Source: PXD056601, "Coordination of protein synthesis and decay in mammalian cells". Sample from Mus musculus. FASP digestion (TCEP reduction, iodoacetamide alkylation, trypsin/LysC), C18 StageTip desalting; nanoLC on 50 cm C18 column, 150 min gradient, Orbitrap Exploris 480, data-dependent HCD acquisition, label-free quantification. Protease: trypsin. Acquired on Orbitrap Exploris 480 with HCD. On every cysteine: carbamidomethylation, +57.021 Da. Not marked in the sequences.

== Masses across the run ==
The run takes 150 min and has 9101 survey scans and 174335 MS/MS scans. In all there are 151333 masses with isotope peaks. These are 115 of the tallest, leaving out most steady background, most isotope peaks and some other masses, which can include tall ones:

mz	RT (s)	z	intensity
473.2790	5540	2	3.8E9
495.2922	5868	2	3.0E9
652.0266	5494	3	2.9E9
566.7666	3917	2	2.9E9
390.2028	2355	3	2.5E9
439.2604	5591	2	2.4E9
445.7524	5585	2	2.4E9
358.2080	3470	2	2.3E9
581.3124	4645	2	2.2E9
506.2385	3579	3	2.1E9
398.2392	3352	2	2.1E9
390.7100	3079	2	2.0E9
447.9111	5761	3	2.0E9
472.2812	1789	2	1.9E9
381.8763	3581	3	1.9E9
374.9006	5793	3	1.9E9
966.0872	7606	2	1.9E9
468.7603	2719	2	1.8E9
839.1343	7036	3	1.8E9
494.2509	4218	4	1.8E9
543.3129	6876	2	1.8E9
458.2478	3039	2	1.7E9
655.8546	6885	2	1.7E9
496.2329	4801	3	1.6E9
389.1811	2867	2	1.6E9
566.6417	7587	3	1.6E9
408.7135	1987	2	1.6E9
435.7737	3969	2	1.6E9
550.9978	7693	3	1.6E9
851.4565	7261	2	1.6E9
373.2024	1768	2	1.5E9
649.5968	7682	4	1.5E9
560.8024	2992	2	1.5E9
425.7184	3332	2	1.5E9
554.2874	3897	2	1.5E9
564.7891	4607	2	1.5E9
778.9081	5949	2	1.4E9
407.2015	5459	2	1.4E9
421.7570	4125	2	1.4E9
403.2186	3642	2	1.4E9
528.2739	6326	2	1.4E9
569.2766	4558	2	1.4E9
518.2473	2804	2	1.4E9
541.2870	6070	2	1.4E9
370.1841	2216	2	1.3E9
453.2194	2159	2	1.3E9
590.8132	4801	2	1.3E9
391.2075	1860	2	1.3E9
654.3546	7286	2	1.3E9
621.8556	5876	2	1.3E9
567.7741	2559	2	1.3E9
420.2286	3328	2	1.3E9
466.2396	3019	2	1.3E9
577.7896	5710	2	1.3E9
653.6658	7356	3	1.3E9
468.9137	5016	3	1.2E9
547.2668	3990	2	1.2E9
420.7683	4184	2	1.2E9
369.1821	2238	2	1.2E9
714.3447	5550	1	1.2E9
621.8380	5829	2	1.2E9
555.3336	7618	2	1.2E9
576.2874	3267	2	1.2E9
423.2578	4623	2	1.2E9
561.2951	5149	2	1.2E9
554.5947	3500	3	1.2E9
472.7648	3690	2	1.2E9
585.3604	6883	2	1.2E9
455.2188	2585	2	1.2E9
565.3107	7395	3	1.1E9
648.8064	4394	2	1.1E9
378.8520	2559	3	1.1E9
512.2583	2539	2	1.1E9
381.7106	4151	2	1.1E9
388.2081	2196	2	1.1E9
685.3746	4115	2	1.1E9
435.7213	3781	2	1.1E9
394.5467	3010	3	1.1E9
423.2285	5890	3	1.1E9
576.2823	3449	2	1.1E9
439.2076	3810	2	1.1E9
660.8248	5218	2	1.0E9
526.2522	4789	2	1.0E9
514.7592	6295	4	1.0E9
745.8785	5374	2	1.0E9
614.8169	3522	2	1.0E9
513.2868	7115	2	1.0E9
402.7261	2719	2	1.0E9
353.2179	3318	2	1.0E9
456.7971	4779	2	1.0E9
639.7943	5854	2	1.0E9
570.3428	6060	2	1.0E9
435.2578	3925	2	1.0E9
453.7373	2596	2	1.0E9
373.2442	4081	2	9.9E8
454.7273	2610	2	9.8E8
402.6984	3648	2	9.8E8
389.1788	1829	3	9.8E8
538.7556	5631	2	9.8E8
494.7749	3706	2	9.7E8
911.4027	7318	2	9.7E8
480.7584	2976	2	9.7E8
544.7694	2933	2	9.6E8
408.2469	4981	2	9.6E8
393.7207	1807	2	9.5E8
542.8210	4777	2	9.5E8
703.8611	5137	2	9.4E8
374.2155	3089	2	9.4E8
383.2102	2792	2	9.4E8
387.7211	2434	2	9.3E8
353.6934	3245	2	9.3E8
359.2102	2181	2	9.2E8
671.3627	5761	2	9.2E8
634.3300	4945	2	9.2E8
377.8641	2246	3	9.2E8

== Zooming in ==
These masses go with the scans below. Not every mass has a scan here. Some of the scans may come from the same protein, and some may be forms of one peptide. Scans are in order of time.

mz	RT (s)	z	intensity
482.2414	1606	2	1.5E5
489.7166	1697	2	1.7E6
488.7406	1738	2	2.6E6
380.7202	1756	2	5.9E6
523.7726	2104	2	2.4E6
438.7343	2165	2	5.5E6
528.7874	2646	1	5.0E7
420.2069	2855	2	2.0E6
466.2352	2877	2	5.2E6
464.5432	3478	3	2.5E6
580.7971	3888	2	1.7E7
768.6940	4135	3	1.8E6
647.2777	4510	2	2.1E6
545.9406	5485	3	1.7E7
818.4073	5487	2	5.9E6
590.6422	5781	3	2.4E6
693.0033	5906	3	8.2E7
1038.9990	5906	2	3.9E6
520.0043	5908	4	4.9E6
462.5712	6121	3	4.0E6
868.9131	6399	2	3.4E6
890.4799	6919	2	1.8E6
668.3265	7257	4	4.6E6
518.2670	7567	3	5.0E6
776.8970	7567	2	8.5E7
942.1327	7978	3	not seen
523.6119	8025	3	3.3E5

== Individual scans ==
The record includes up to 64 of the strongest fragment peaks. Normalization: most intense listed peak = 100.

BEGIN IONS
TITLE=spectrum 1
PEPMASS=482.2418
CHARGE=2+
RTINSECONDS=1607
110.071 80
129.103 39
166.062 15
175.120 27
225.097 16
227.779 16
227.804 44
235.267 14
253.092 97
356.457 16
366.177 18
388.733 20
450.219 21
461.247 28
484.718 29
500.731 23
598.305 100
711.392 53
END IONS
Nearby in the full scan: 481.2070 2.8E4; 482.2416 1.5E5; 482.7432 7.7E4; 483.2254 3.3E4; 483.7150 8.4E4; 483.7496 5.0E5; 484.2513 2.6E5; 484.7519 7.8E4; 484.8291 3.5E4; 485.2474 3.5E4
Candidates:
1) DHLHQTGR, 98%
Interpreted peaks: 175.120 = y1; 461.247 = y4; 598.305 = y5; 711.392 = y6; 253.092 = b2; 366.177 = b3; 225.097 = a2; 110.071 = Imm-H

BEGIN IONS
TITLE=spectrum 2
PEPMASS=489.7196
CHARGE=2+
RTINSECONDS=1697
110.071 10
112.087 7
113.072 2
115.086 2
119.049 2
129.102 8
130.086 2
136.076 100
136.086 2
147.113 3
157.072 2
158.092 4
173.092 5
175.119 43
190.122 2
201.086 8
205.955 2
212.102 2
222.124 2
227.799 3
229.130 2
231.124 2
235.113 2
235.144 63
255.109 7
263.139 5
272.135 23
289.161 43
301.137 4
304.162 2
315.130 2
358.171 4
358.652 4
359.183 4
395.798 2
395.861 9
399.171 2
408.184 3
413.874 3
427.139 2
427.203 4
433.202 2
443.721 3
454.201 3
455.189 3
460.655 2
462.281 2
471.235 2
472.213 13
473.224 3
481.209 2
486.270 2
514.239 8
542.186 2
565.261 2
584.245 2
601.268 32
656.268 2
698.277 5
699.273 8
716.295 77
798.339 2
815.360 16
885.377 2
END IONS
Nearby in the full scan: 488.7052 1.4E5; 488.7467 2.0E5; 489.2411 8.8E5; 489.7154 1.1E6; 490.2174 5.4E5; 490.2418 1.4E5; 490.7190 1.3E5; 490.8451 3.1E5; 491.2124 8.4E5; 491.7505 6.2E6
Candidates:
1) YVDSSHDR, 99%
Interpreted peaks: 175.119 = y1; 427.203 = y3; 514.239 = y4; 601.268 = y5; 301.137 = y5++; 716.295 = y6; 358.652 = y6++; 815.360 = y7; 408.184 = y7++; 263.139 = b2; 158.092 = y1-NH3; 272.135 = y2-H2O; 584.245 = y5-NH3; 698.277 = y6-H2O; 699.273 = y6-NH3; 798.339 = y7-NH3; 235.144 = a2; 481.209 = p-NH3++; 110.071 = Imm-H; 112.087 = Imm-R-NH3; 136.076 = Imm-Y

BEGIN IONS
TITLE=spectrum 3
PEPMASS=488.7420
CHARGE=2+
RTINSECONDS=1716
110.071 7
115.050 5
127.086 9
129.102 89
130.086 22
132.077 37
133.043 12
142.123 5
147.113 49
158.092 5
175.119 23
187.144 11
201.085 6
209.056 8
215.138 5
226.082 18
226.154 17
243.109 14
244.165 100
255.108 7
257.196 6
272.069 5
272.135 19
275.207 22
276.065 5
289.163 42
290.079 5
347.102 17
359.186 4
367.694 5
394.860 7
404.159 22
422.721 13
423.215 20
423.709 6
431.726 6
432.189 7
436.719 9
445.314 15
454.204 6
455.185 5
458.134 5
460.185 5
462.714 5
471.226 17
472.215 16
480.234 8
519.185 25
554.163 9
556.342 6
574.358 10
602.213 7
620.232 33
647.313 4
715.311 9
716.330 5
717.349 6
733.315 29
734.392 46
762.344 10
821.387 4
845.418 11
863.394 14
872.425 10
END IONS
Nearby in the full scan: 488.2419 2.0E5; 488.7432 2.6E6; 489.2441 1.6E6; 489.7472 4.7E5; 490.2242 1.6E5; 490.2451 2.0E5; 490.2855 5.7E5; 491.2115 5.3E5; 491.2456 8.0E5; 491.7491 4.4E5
Candidates:
1) ITDCKDPK, 99%
Interpreted peaks: 147.113 = y1; 244.165 = y2; 359.186 = y3; 647.313 = y5; 762.344 = y6; 863.394 = y7; 215.138 = b2; 733.315 = b6; 129.102 = y1-H2O; 130.086 = y1-NH3; 226.154 = y2-H2O; 715.311 = b6-H2O; 187.144 = a2; 480.234 = p-NH3++; 404.159 = int DCK; 519.185 = int DCKD; 133.043 = Imm-C(cam)

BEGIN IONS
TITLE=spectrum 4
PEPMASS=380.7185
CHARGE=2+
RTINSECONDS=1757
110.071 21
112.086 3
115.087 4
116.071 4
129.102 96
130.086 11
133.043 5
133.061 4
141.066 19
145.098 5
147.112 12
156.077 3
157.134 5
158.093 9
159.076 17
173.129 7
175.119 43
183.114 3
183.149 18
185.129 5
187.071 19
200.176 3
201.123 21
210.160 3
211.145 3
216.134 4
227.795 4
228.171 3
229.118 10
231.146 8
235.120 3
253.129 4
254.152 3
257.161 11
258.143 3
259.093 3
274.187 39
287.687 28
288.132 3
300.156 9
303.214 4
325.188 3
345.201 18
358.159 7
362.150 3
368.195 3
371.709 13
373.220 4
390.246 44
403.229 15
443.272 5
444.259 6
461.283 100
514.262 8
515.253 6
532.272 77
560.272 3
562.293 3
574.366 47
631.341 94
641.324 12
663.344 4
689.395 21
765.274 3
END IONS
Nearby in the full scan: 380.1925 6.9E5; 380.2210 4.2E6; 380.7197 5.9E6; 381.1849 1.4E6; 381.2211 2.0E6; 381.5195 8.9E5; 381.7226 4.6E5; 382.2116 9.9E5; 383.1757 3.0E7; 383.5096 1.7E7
Candidates:
1) ADLASKR, 99%
Interpreted peaks: 175.119 = y1; 303.214 = y2; 390.246 = y3; 461.283 = y4; 231.146 = y4++; 574.366 = y5; 287.687 = y5++; 689.395 = y6; 345.201 = y6++; 187.071 = b2; 300.156 = b3; 158.093 = y1-NH3; 373.220 = y3-NH3; 443.272 = y4-H2O; 444.259 = y4-NH3; 159.076 = a2; 371.709 = p-H2O++; 157.134 = int LA-CO; 185.129 = int LA; 201.123 = int DL-CO; 216.134 = int SK; 229.118 = int DL; 112.086 = Imm-R-NH3

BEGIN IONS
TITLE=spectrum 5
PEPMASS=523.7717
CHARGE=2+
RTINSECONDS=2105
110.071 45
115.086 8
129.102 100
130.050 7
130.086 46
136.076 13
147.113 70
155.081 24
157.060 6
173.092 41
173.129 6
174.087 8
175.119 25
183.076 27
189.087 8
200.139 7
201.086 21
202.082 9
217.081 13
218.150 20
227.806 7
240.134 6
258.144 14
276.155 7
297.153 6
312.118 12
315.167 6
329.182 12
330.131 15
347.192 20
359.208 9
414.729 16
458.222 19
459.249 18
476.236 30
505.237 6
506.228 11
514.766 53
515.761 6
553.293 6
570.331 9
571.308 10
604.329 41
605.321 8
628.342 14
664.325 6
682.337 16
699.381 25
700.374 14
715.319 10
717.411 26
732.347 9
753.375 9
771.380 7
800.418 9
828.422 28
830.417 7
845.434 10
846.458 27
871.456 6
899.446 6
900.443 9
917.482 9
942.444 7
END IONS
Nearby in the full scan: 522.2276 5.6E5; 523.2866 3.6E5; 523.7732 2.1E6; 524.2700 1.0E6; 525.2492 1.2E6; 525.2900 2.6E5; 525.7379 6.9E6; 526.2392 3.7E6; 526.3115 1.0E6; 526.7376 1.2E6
Candidates:
1) EAELKEAEK, 99%
Interpreted peaks: 147.113 = y1; 276.155 = y2; 347.192 = y3; 476.236 = y4; 604.329 = y5; 717.411 = y6; 359.208 = y6++; 846.458 = y7; 917.482 = y8; 459.249 = y8++; 201.086 = b2; 330.131 = b3; 571.308 = b5; 771.380 = b7; 900.443 = b8; 129.102 = y1-H2O; 130.086 = y1-NH3; 258.144 = y2-H2O; 329.182 = y3-H2O; 458.222 = y4-H2O; 700.374 = y6-NH3; 414.729 = y7-H2O++; 183.076 = b2-H2O; 312.118 = b3-H2O; 553.293 = b5-H2O; 682.337 = b6-H2O; 753.375 = b7-H2O; 173.092 = a2; 514.766 = p-H2O++

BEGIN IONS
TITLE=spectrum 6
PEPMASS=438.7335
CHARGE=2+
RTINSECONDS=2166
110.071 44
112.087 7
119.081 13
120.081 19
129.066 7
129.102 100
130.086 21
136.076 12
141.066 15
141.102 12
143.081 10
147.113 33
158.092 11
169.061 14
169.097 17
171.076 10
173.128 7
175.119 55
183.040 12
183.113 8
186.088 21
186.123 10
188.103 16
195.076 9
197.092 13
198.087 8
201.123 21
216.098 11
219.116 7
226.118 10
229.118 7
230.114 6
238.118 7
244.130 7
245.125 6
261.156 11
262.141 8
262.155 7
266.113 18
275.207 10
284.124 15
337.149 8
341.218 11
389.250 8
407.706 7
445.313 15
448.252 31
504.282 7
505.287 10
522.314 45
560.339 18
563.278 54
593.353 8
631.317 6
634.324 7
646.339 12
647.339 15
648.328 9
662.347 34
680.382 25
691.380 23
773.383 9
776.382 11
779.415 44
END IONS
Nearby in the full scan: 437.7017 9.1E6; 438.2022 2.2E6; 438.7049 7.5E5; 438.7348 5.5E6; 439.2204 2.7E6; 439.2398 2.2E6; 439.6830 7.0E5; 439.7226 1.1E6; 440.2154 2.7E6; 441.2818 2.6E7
Candidates:
1) ANMDGLKK, 85%
2) anything else, 15%
Interpreted peaks: 147.113 = y1; 275.207 = y2; 445.313 = y4; 560.339 = y5; 691.380 = y6; 186.088 = b2; 129.102 = y1-H2O; 130.086 = y1-NH3; 169.061 = b2-NH3; 158.092 = a2

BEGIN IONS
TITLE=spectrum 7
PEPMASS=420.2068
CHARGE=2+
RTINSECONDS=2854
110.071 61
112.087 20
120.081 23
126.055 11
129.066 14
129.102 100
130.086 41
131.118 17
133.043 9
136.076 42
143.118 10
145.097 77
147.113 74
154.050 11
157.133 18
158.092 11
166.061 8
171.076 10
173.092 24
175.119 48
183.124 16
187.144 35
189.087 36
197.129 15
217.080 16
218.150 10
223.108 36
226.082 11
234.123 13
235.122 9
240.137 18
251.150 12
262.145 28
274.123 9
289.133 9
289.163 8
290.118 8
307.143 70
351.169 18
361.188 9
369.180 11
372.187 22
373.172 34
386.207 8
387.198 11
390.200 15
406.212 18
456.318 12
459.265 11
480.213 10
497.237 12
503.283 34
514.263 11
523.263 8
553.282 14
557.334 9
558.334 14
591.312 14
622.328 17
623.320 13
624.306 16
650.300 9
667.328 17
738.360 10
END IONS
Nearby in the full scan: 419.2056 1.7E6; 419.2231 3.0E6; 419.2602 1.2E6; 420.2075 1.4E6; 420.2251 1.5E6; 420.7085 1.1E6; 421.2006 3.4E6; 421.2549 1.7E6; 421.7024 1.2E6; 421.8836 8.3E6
Candidates:
1) TANFVCK, 99%
Interpreted peaks: 147.113 = y1; 307.143 = y2; 406.212 = y3; 553.282 = y4; 667.328 = y5; 738.360 = y6; 173.092 = b2; 129.102 = y1-H2O; 130.086 = y1-NH3; 289.133 = y2-H2O; 290.118 = y2-NH3; 650.300 = y5-NH3; 145.097 = a2; 361.188 = int NFV; 120.081 = Imm-F; 133.043 = Imm-C(cam)

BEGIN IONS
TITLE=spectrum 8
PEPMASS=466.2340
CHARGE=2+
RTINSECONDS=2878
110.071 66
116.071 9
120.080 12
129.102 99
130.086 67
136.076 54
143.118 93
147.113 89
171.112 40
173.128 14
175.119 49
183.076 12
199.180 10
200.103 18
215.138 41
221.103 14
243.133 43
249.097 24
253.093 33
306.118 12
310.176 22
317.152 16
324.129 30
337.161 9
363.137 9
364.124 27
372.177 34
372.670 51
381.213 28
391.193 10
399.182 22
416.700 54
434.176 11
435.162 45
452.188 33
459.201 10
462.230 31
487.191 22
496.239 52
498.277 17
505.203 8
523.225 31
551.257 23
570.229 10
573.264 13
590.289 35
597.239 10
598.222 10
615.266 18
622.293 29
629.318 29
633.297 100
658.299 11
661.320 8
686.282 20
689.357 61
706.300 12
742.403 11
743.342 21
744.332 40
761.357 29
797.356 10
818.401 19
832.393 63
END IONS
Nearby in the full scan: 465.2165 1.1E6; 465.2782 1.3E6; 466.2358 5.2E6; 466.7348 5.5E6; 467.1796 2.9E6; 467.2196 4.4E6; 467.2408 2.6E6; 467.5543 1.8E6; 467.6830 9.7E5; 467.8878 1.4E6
Candidates:
1) VAQHDAYK, 99%
Interpreted peaks: 147.113 = y1; 310.176 = y2; 381.213 = y3; 496.239 = y4; 633.297 = y5; 317.152 = y5++; 761.357 = y6; 832.393 = y7; 416.700 = y7++; 171.112 = b2; 551.257 = b5; 622.293 = b6; 129.102 = y1-H2O; 130.086 = y1-NH3; 743.342 = y6-H2O; 744.332 = y6-NH3; 372.177 = y6-H2O++; 372.670 = y6-NH3++; 143.118 = a2; 200.103 = int AQ; 253.093 = int HD; 324.129 = int HDA; 337.161 = int AQH; 452.188 = int AQHD; 487.191 = int HDAY; 110.071 = Imm-H; 136.076 = Imm-Y

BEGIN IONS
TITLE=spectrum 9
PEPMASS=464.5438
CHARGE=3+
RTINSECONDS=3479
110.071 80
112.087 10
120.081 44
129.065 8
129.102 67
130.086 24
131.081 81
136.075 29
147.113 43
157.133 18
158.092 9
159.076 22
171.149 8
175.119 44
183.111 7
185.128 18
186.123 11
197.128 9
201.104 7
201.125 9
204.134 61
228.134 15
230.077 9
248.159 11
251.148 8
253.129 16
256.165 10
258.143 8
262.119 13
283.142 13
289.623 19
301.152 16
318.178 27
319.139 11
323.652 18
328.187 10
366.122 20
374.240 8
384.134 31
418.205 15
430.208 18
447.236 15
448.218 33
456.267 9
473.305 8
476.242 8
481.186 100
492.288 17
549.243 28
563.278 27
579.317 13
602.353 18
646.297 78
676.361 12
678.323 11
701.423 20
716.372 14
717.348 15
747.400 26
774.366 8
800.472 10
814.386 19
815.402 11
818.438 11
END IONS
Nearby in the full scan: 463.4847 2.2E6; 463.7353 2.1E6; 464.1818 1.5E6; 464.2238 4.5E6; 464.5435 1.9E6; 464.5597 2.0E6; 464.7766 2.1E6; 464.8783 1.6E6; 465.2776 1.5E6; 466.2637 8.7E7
Candidates:
1) HMDPPPAPMQDR, 99%
Interpreted peaks: 175.119 = y1; 418.205 = y3; 549.243 = y4; 646.297 = y5; 323.652 = y5++; 814.386 = y7; 384.134 = b3; 481.186 = b4; 289.623 = b5++; 158.092 = y1-NH3; 366.122 = b3-H2O; 110.071 = Imm-H; 112.087 = Imm-R-NH3

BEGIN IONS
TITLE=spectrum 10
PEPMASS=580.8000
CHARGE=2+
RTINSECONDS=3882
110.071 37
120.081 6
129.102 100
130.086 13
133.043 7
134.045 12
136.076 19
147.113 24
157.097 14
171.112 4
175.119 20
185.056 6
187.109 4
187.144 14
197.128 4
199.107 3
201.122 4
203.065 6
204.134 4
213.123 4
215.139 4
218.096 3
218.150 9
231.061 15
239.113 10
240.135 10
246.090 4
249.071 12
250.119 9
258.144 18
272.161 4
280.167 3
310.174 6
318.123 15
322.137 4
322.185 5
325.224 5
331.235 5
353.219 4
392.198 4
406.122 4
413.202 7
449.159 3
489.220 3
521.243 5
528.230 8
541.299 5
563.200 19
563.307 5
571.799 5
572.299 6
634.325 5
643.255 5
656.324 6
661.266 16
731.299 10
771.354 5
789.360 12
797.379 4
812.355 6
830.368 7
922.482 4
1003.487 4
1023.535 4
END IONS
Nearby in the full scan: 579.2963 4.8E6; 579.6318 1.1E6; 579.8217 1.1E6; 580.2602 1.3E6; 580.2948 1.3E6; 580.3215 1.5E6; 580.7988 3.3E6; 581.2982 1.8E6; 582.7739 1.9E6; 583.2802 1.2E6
Candidates:
1) HTFSEEVLAK, 99%
Interpreted peaks: 147.113 = y1; 218.150 = y2; 331.235 = y3; 922.482 = y8; 1023.535 = y9; 239.113 = b2; 731.299 = b6; 830.368 = b7; 129.102 = y1-H2O; 130.086 = y1-NH3; 201.122 = y2-NH3; 812.355 = b7-H2O; 571.799 = p-H2O++; 110.071 = Imm-H; 120.081 = Imm-F; 572.299 = p-H2O++ iso1
Likely also present: GVTIKPTVDDD (2+), giving 134.045 = y1; 157.097 = b2; 249.071 = y2; 258.144 = b3; 661.266 = y6; 789.360 = y7; 1003.487 = y9

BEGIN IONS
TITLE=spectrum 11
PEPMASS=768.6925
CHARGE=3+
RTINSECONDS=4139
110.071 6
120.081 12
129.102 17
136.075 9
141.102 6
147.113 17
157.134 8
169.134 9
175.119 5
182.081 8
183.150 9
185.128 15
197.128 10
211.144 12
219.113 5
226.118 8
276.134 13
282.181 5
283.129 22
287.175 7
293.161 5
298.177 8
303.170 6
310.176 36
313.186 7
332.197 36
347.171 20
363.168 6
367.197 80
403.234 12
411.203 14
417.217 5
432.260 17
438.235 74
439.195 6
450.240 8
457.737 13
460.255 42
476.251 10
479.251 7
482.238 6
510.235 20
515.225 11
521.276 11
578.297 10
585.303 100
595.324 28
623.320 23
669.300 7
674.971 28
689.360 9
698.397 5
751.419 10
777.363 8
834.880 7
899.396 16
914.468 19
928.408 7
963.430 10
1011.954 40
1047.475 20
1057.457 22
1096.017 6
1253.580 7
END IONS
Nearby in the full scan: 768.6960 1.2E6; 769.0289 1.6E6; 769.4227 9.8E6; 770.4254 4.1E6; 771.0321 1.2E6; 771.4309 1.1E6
Candidates:
1) LPAPQEDTASEAGTPQGEVQTR, carrying a sodium ion in place of a proton (+21.982 Da) at an undetermined site, 40%
2) anything else, 60%
Interpreted peaks: 175.119 = y1; 689.360 = y6; 914.468 = y8; 457.737 = y8++; 777.363 = y15++; 834.880 = y16++; 899.396 = y17++; 963.430 = y18++; 1011.954 = y19++; 674.971 = y19+++; 1047.475 = y20++; 211.144 = b2; 282.181 = b3; 183.150 = a2

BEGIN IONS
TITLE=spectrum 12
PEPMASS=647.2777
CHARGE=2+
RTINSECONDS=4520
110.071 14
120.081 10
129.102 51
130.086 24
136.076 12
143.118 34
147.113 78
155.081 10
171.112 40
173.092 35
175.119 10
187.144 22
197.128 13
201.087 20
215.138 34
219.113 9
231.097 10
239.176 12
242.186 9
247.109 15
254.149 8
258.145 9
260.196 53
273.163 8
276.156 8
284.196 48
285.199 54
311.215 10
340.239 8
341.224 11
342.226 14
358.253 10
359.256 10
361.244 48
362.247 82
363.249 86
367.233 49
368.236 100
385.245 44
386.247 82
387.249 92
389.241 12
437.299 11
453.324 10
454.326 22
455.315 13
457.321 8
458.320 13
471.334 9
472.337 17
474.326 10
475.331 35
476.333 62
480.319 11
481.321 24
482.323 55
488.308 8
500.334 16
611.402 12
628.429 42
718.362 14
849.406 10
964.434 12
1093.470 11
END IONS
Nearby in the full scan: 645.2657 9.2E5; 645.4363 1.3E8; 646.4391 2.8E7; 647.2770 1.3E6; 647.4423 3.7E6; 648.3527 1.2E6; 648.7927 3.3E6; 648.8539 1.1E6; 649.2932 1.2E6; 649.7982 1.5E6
Candidates:
1) AEEDMDDVLEK, 90%
Interpreted peaks: 147.113 = y1; 276.156 = y2; 389.241 = y3; 488.308 = y4; 718.362 = y6; 849.406 = y7; 964.434 = y8; 1093.470 = y9; 201.087 = b2; 129.102 = y1-H2O; 130.086 = y1-NH3; 258.145 = y2-H2O; 173.092 = a2

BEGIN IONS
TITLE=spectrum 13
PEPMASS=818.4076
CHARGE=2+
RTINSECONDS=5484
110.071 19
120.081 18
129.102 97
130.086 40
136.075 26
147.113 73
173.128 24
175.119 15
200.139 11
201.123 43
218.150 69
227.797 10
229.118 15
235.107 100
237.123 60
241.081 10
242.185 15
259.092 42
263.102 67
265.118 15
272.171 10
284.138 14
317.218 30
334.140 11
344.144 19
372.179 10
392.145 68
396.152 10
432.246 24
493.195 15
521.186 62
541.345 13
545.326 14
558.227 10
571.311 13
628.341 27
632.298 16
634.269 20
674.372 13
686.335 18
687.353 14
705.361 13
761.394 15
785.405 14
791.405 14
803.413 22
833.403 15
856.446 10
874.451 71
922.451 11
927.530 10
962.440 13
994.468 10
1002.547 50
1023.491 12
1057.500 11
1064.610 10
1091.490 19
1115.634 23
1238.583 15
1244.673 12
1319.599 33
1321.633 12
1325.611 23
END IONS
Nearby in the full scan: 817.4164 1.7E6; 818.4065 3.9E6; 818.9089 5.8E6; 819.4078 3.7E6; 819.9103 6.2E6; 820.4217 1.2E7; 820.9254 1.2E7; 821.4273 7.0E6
Candidates:
1) DFEELKAEEIDVAK, 99%
Interpreted peaks: 147.113 = y1; 218.150 = y2; 317.218 = y3; 432.246 = y4; 545.326 = y5; 674.372 = y6; 803.413 = y7; 874.451 = y8; 1002.547 = y9; 1115.634 = y10; 1244.673 = y11; 263.102 = b2; 392.145 = b3; 521.186 = b4; 634.269 = b5; 833.403 = b7; 962.440 = b8; 1091.490 = b9; 1319.599 = b11; 129.102 = y1-H2O; 130.086 = y1-NH3; 200.139 = y2-H2O; 201.123 = y2-NH3; 785.405 = y7-H2O; 856.446 = y8-H2O; 235.107 = a2; 493.195 = a4; 229.118 = int ID; 241.081 = int EE-H2O; 242.185 = int LK; 259.092 = int EE; 372.179 = int EEL; 120.081 = Imm-F

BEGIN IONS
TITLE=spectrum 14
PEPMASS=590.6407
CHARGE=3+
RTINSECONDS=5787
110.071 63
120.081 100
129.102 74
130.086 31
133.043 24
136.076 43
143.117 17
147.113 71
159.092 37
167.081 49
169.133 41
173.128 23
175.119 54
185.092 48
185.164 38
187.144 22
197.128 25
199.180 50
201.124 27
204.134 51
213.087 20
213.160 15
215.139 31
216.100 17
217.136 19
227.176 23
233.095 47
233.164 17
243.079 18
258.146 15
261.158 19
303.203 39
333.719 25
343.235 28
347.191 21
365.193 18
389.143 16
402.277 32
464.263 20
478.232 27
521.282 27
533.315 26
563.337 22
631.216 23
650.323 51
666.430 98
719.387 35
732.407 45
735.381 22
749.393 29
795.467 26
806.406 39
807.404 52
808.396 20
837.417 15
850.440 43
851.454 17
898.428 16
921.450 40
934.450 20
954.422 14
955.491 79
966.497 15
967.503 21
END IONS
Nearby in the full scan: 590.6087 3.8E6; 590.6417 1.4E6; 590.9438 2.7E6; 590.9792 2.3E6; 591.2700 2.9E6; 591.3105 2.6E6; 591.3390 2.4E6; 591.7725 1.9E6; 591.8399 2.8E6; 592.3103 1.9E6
Candidates:
1) AHGVVVEDITVEQAFR, 99%
Interpreted peaks: 175.119 = y1; 521.282 = y4; 650.323 = y5; 749.393 = y6; 850.440 = y7; 365.193 = b4; 464.263 = b5; 563.337 = b6; 807.404 = b8; 110.071 = Imm-H; 120.081 = Imm-F

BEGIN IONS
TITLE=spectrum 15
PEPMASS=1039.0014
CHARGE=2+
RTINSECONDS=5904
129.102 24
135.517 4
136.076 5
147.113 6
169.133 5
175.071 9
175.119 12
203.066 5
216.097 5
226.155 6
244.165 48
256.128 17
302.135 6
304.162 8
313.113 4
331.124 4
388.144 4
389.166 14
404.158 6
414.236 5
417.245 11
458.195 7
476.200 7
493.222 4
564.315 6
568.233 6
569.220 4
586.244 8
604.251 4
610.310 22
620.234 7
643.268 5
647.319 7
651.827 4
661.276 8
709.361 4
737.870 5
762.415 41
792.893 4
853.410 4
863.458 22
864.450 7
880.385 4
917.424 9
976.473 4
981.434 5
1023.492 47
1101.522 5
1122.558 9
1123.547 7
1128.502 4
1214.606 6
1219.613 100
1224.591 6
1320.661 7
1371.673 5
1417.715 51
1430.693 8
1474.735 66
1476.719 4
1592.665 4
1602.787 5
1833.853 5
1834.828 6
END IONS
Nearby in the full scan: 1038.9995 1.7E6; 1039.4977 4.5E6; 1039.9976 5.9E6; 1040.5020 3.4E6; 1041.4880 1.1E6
Against scan 3, this peptide measures about 1100.52 Da heavier. Shared peaks include scan 3's y1, y2 and y5. Shifted by that mass: scan 3's b6 to 1833.853 (b15 here).
Candidates:
1) KIGDEYFTFITDCKDPK, 99%
Interpreted peaks: 147.113 = y1; 244.165 = y2; 647.319 = y5; 976.473 = y8; 1123.547 = y9; 1224.591 = y10; 1371.673 = y11; 414.236 = b4; 853.410 = b7; 1101.522 = b9; 1214.606 = b10; 1430.693 = b12; 1833.853 = b15; 917.424 = b15++; 129.102 = y1-H2O; 226.155 = y2-H2O; 136.076 = Imm-Y

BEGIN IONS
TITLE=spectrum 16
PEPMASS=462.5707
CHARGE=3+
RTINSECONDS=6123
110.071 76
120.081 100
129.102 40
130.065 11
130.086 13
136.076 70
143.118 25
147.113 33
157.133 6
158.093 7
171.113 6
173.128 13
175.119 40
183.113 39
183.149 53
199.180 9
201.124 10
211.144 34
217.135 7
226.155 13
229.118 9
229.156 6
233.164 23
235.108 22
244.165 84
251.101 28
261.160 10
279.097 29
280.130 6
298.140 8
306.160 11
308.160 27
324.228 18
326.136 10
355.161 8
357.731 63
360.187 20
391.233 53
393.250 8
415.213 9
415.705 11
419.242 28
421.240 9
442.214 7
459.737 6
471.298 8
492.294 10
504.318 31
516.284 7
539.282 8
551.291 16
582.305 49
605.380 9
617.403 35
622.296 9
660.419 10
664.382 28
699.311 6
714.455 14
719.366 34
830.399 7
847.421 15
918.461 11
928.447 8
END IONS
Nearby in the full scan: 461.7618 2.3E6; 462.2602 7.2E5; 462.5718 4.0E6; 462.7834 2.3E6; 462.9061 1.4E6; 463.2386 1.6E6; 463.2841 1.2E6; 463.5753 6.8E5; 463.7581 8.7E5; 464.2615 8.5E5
Candidates:
1) GISD[Dehydrated]LAQHYLMR, 50%
2) GIS[Dehydrated]DLAQHYLMR, 35%
Localization is not certain.
Interpreted peaks under the best match: 175.119 = y1; 306.160 = y2; 419.242 = y3; 582.305 = y4; 719.366 = y5; 360.187 = y5++; 847.421 = y6; 918.461 = y7; 459.737 = y7++; 516.284 = y8++; 171.113 = b2; 355.161 = b4; 539.282 = b6; 158.093 = y1-NH3; 830.399 = y6-NH3; 415.705 = y6-NH3++; 143.118 = a2; 280.130 = int ISD[Dehydrated]-H2O; 298.140 = int ISD[Dehydrated]; 110.071 = Imm-H; 136.076 = Imm-Y

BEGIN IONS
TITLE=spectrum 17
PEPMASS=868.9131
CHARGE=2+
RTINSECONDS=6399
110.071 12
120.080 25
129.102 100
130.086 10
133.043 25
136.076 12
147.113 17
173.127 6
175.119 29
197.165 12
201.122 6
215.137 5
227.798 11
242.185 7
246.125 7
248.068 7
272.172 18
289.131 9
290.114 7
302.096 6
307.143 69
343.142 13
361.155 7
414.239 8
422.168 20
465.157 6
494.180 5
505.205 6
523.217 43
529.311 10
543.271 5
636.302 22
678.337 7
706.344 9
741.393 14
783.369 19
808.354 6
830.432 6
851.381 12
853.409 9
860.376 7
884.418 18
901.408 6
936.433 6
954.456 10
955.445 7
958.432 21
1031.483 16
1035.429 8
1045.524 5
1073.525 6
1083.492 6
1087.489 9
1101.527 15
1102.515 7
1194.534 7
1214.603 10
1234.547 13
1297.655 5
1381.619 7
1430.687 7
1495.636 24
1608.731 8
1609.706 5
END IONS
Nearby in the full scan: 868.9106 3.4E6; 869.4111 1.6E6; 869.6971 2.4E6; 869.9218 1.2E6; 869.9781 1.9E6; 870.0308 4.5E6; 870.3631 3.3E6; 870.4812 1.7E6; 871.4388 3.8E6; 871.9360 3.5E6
Relative to scan 15, this peptide measures about 340.18 Da lighter. Shared peaks include that scan's b4, b7, b9, b10, b12 and y1. Shifted by that mass: scan 15's y5 to 307.143 (y2 here), y8 to 636.302 (y5 here), y9 to 783.369 (y6 here), y10 to 884.418 (y7 here), y11 to 1031.483 (y8 here).
Candidates:
1) KIGDEYFTFITDCK, 99%
Interpreted peaks: 147.113 = y1; 307.143 = y2; 422.168 = y3; 523.217 = y4; 636.302 = y5; 783.369 = y6; 884.418 = y7; 1031.483 = y8; 1194.534 = y9; 1495.636 = y12; 1608.731 = y13; 242.185 = b2; 414.239 = b4; 543.271 = b5; 706.344 = b6; 853.409 = b7; 954.456 = b8; 1101.527 = b9; 1214.603 = b10; 1430.687 = b12; 129.102 = y1-H2O; 130.086 = y1-NH3; 289.131 = y2-H2O; 290.114 = y2-NH3; 505.205 = y4-H2O; 936.433 = b8-H2O; 1297.655 = b11-H2O; 1073.525 = a9; 215.137 = int IT; 302.096 = int GDE; 465.157 = int GDEY; 120.080 = Imm-F; 133.043 = Imm-C(cam); 136.076 = Imm-Y

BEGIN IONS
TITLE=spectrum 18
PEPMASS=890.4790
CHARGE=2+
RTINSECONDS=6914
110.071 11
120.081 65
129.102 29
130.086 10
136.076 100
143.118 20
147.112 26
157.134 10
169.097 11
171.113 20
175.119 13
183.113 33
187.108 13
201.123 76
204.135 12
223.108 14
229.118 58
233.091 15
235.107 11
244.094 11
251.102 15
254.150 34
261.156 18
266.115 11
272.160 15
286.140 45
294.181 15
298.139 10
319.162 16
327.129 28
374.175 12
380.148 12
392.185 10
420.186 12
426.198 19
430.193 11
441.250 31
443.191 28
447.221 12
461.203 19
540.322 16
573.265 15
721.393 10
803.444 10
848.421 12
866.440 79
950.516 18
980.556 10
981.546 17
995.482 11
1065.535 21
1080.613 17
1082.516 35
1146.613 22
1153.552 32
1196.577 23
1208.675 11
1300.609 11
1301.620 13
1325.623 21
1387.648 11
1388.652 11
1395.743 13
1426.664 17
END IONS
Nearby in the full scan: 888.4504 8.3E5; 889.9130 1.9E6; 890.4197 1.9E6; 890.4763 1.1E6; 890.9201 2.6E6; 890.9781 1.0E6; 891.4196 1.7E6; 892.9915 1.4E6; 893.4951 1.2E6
Candidates:
1) GLDVDSLVIEHIQ[Deamidated]VNK, 65%
2) anything else, 35%
Interpreted peaks: 147.112 = y1; 261.156 = y2; 981.546 = y8; 1080.613 = y9; 1395.743 = y12; 171.113 = b2; 286.140 = b3; 129.102 = y1-H2O; 130.086 = y1-NH3; 143.118 = a2; 110.071 = Imm-H

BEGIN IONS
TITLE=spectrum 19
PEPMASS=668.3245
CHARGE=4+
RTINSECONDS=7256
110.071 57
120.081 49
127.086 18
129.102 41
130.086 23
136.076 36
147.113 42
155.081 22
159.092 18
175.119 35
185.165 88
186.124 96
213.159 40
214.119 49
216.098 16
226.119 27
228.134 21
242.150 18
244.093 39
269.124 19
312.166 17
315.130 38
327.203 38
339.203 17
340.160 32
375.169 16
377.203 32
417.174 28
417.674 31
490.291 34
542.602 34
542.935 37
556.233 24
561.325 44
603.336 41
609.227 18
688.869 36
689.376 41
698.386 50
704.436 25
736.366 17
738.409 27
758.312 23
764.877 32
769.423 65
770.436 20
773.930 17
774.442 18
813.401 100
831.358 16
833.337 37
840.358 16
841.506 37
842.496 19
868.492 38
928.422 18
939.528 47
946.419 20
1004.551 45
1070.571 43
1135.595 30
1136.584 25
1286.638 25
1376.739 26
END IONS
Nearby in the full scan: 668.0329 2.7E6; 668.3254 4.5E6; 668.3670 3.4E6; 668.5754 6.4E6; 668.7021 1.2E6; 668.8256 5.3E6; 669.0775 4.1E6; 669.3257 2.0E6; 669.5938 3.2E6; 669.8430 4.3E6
Candidates:
1) NVLLDPQLVPGGGASEMAVAHALTEK, carrying an iron(III) ion in place of three protons (+52.911 Da) at an undetermined site, 90%
Interpreted peaks: 147.113 = y1; 377.203 = y3; 490.291 = y4; 561.325 = y5; 698.386 = y6; 769.423 = y7; 868.492 = y8; 939.528 = y9; 1070.571 = y10; 1286.638 = y12; 736.366 = y15++; 764.877 = y16++; 813.401 = y17++; 542.602 = y17+++; 214.119 = b2; 327.203 = b3; 833.337 = b7; 946.419 = b8; 129.102 = y1-H2O; 130.086 = y1-NH3; 928.422 = b8-H2O; 186.124 = a2; 127.086 = int PG-CO; 155.081 = int PG; 185.165 = int VL-CO; 213.159 = int VL; 216.098 = int GAS; 226.119 = int PQ; 242.150 = int QL; 269.124 = int PGGG; 339.203 = int PQL; 340.160 = int PGGGA; 110.071 = Imm-H; 542.935 = y17+++ iso1

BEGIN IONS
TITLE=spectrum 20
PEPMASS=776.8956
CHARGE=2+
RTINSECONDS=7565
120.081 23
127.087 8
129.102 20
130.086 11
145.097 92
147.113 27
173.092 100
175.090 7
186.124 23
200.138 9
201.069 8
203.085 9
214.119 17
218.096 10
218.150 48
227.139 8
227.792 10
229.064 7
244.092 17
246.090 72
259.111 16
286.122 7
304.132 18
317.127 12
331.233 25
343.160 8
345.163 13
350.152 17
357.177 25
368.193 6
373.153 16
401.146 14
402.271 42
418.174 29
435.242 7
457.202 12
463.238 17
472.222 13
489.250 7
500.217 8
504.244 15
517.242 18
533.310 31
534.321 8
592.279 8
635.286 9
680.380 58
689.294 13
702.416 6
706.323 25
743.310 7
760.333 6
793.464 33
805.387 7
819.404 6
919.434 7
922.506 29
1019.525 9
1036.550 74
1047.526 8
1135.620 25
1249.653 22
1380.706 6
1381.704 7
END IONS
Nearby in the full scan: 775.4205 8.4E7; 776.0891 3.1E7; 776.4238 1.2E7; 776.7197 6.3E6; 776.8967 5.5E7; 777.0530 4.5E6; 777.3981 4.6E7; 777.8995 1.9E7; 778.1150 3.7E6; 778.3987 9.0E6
Candidates:
1) TAMNVNEIFMAIAK, 99%
Interpreted peaks: 147.113 = y1; 218.150 = y2; 331.233 = y3; 402.271 = y4; 533.310 = y5; 680.380 = y6; 793.464 = y7; 922.506 = y8; 1036.550 = y9; 1135.620 = y10; 1249.653 = y11; 1380.706 = y12; 173.092 = b2; 304.132 = b3; 418.174 = b4; 517.242 = b5; 760.333 = b7; 129.102 = y1-H2O; 130.086 = y1-NH3; 200.138 = y2-H2O; 1019.525 = y9-NH3; 286.122 = b3-H2O; 401.146 = b4-NH3; 500.217 = b5-NH3; 145.097 = a2; 489.250 = a5; 175.090 = int AM-CO; 186.124 = int NV-CO; 203.085 = int AM; 214.119 = int NV; 218.096 = int MN-CO; 244.092 = int NE; 246.090 = int MN; 317.127 = int AMN; 343.160 = int VNE; 350.152 = int FMA; 357.177 = int NEI; 457.202 = int NVNE; 463.238 = int IFMA; 504.244 = int NEIF; 120.081 = Imm-F; 1381.704 = y12 iso1

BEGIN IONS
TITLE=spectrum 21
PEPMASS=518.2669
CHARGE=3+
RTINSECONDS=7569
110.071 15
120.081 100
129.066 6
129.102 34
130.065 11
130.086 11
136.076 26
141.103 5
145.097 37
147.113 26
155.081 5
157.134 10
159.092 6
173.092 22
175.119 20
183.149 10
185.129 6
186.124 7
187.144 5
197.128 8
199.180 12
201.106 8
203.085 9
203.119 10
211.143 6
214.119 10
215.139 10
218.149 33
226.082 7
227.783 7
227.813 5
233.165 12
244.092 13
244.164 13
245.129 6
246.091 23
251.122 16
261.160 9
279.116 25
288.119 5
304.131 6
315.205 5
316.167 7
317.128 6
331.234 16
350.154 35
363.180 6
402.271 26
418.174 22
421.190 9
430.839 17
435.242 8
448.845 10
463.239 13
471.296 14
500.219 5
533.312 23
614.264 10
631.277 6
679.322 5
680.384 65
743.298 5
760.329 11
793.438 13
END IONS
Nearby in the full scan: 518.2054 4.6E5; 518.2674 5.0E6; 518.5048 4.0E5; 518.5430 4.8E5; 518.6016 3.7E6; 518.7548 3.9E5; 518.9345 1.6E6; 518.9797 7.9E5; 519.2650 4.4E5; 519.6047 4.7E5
The same neutral mass as scan 20, in a different charge state and at about the same time. The peaks in common include that scan's b4, b7, y1, y2, y3, y4, y5 and y6.
Candidates:
1) TAMNVNEIFMAIAK, 99%
Interpreted peaks: 147.113 = y1; 218.149 = y2; 331.234 = y3; 402.271 = y4; 533.312 = y5; 680.384 = y6; 173.092 = b2; 304.131 = b3; 418.174 = b4; 760.329 = b7; 129.102 = y1-H2O; 130.086 = y1-NH3; 155.081 = b2-H2O; 500.219 = b5-NH3; 614.264 = b6-NH3; 743.298 = b7-NH3; 145.097 = a2; 157.134 = int AI-CO; 185.129 = int AI; 186.124 = int NV-CO; 203.085 = int AM; 214.119 = int NV; 226.082 = int NE-H2O; 233.165 = int IF-CO; 244.092 = int NE; 246.091 = int MN; 251.122 = int FM-CO; 261.160 = int IF; 279.116 = int FM; 316.167 = int MAI; 317.128 = int AMN; 350.154 = int FMA; 463.239 = int IFMA; 120.081 = Imm-F

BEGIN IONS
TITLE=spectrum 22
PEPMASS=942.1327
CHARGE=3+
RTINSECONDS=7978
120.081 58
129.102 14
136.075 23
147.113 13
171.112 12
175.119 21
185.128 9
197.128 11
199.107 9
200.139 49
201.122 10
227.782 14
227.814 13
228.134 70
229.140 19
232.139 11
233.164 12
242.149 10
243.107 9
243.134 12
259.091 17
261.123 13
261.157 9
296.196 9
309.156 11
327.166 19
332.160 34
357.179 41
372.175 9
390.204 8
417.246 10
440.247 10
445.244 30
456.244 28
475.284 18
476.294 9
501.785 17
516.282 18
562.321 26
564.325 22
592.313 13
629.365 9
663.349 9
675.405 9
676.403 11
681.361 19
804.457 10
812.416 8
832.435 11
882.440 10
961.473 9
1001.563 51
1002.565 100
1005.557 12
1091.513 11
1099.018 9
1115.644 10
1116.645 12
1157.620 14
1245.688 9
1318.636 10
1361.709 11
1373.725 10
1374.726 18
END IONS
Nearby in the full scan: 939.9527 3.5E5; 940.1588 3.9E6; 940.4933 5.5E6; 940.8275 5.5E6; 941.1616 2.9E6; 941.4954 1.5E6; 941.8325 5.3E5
Relative to scan 13, the neutral mass is about 1188.58 Da heavier. The peaks in common include scan 13's y1, y9 and y10.
Candidates:
1) SLMSSPEDLTKDFEELKAEEIDVAK, 90%
Interpreted peaks: 147.113 = y1; 1002.565 = y9; 501.785 = y9++; 1115.644 = y10; 1373.725 = y12; 882.440 = y15++; 201.122 = b2; 332.160 = b3; 129.102 = y1-H2O; 200.139 = y2-H2O; 372.175 = int EEL; 120.081 = Imm-F; 1116.645 = y10 iso1

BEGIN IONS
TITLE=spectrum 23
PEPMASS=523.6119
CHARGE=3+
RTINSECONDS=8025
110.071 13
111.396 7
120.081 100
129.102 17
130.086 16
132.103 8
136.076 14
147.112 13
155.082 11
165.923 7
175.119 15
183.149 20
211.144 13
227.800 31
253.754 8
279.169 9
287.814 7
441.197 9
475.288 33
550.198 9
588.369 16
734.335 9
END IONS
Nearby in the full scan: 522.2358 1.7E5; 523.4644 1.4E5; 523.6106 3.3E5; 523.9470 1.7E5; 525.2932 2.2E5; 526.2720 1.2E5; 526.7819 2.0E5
Candidates: unidentified

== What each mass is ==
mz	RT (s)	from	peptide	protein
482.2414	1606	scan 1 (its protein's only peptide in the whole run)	DHLHQTGR	Nmnat3 (rests on one peptide)
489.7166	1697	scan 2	YVDSSHDR	Cav2
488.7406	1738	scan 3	ITDCKDPK	Cct3
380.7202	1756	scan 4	ADLASKR	Rab5c
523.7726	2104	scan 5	EAELKEAEK	Septin11 (or a close relative)
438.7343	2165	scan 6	ANMDGLKK	Srp14
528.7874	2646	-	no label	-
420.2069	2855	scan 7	TANFVCK	Sfswap
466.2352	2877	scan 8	VAQHDAYK	Etfa
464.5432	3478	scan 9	HMDPPPAPMQDR	Map1b
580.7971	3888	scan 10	HTFSEEVLAK	Ptcd2
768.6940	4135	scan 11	LPAPQEDTASEAGTPQGEVQTR with a sodium ion in place of a proton (+21.982 Da) (unlocalised) (only a guess)	Raly, if the peptide is right
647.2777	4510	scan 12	AEEDMDDVLEK	Map1b
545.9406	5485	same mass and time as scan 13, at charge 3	DFEELKAEEIDVAK	Map1b
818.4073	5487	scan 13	DFEELKAEEIDVAK	Map1b
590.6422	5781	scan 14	AHGVVVEDITVEQAFR	Hdhd3
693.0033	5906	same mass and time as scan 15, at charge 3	KIGDEYFTFITDCKDPK	Cct3
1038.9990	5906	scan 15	KIGDEYFTFITDCKDPK	Cct3
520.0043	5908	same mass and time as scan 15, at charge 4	KIGDEYFTFITDCKDPK	Cct3
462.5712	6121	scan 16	GISD[Dehydrated]LAQHYLMR (site uncertain)	Cct3
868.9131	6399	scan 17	KIGDEYFTFITDCK	Cct3
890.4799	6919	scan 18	GLDVDSLVIEHIQ[Deamidated]VNK (uncertain)	Rpl17, if the peptide is right
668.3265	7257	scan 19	NVLLDPQLVPGGGASEMAVAHALTEK, carrying an iron(III) ion in place of three protons (+52.911 Da) at an undetermined site	Cct3
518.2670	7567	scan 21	TAMNVNEIFMAIAK	Rab5c
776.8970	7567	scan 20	TAMNVNEIFMAIAK	Rab5c
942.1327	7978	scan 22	SLMSSPEDLTKDFEELKAEEIDVAK	Map1b
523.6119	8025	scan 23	no label	-

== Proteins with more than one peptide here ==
- Scans 3, 15, 16, 17 and 19: 5 peptides of T-complex protein 1 subunit gamma (Cct3, P80318). These scans cover residues 295-306, 354-370 and 400-425 of its 545 residues.
- Scans 4, 20 and 21: 2 peptides of Ras-related protein Rab-5C (Rab5c, P35278). These scans cover residues 136-142 and 167-180 of its 216 residues.
- Scans 9, 12, 13 and 22: 4 peptides of Microtubule-associated protein 1B (Map1b, P14873). These scans cover residues 825-849, 997-1007 and 2193-2204 of its 2464 residues.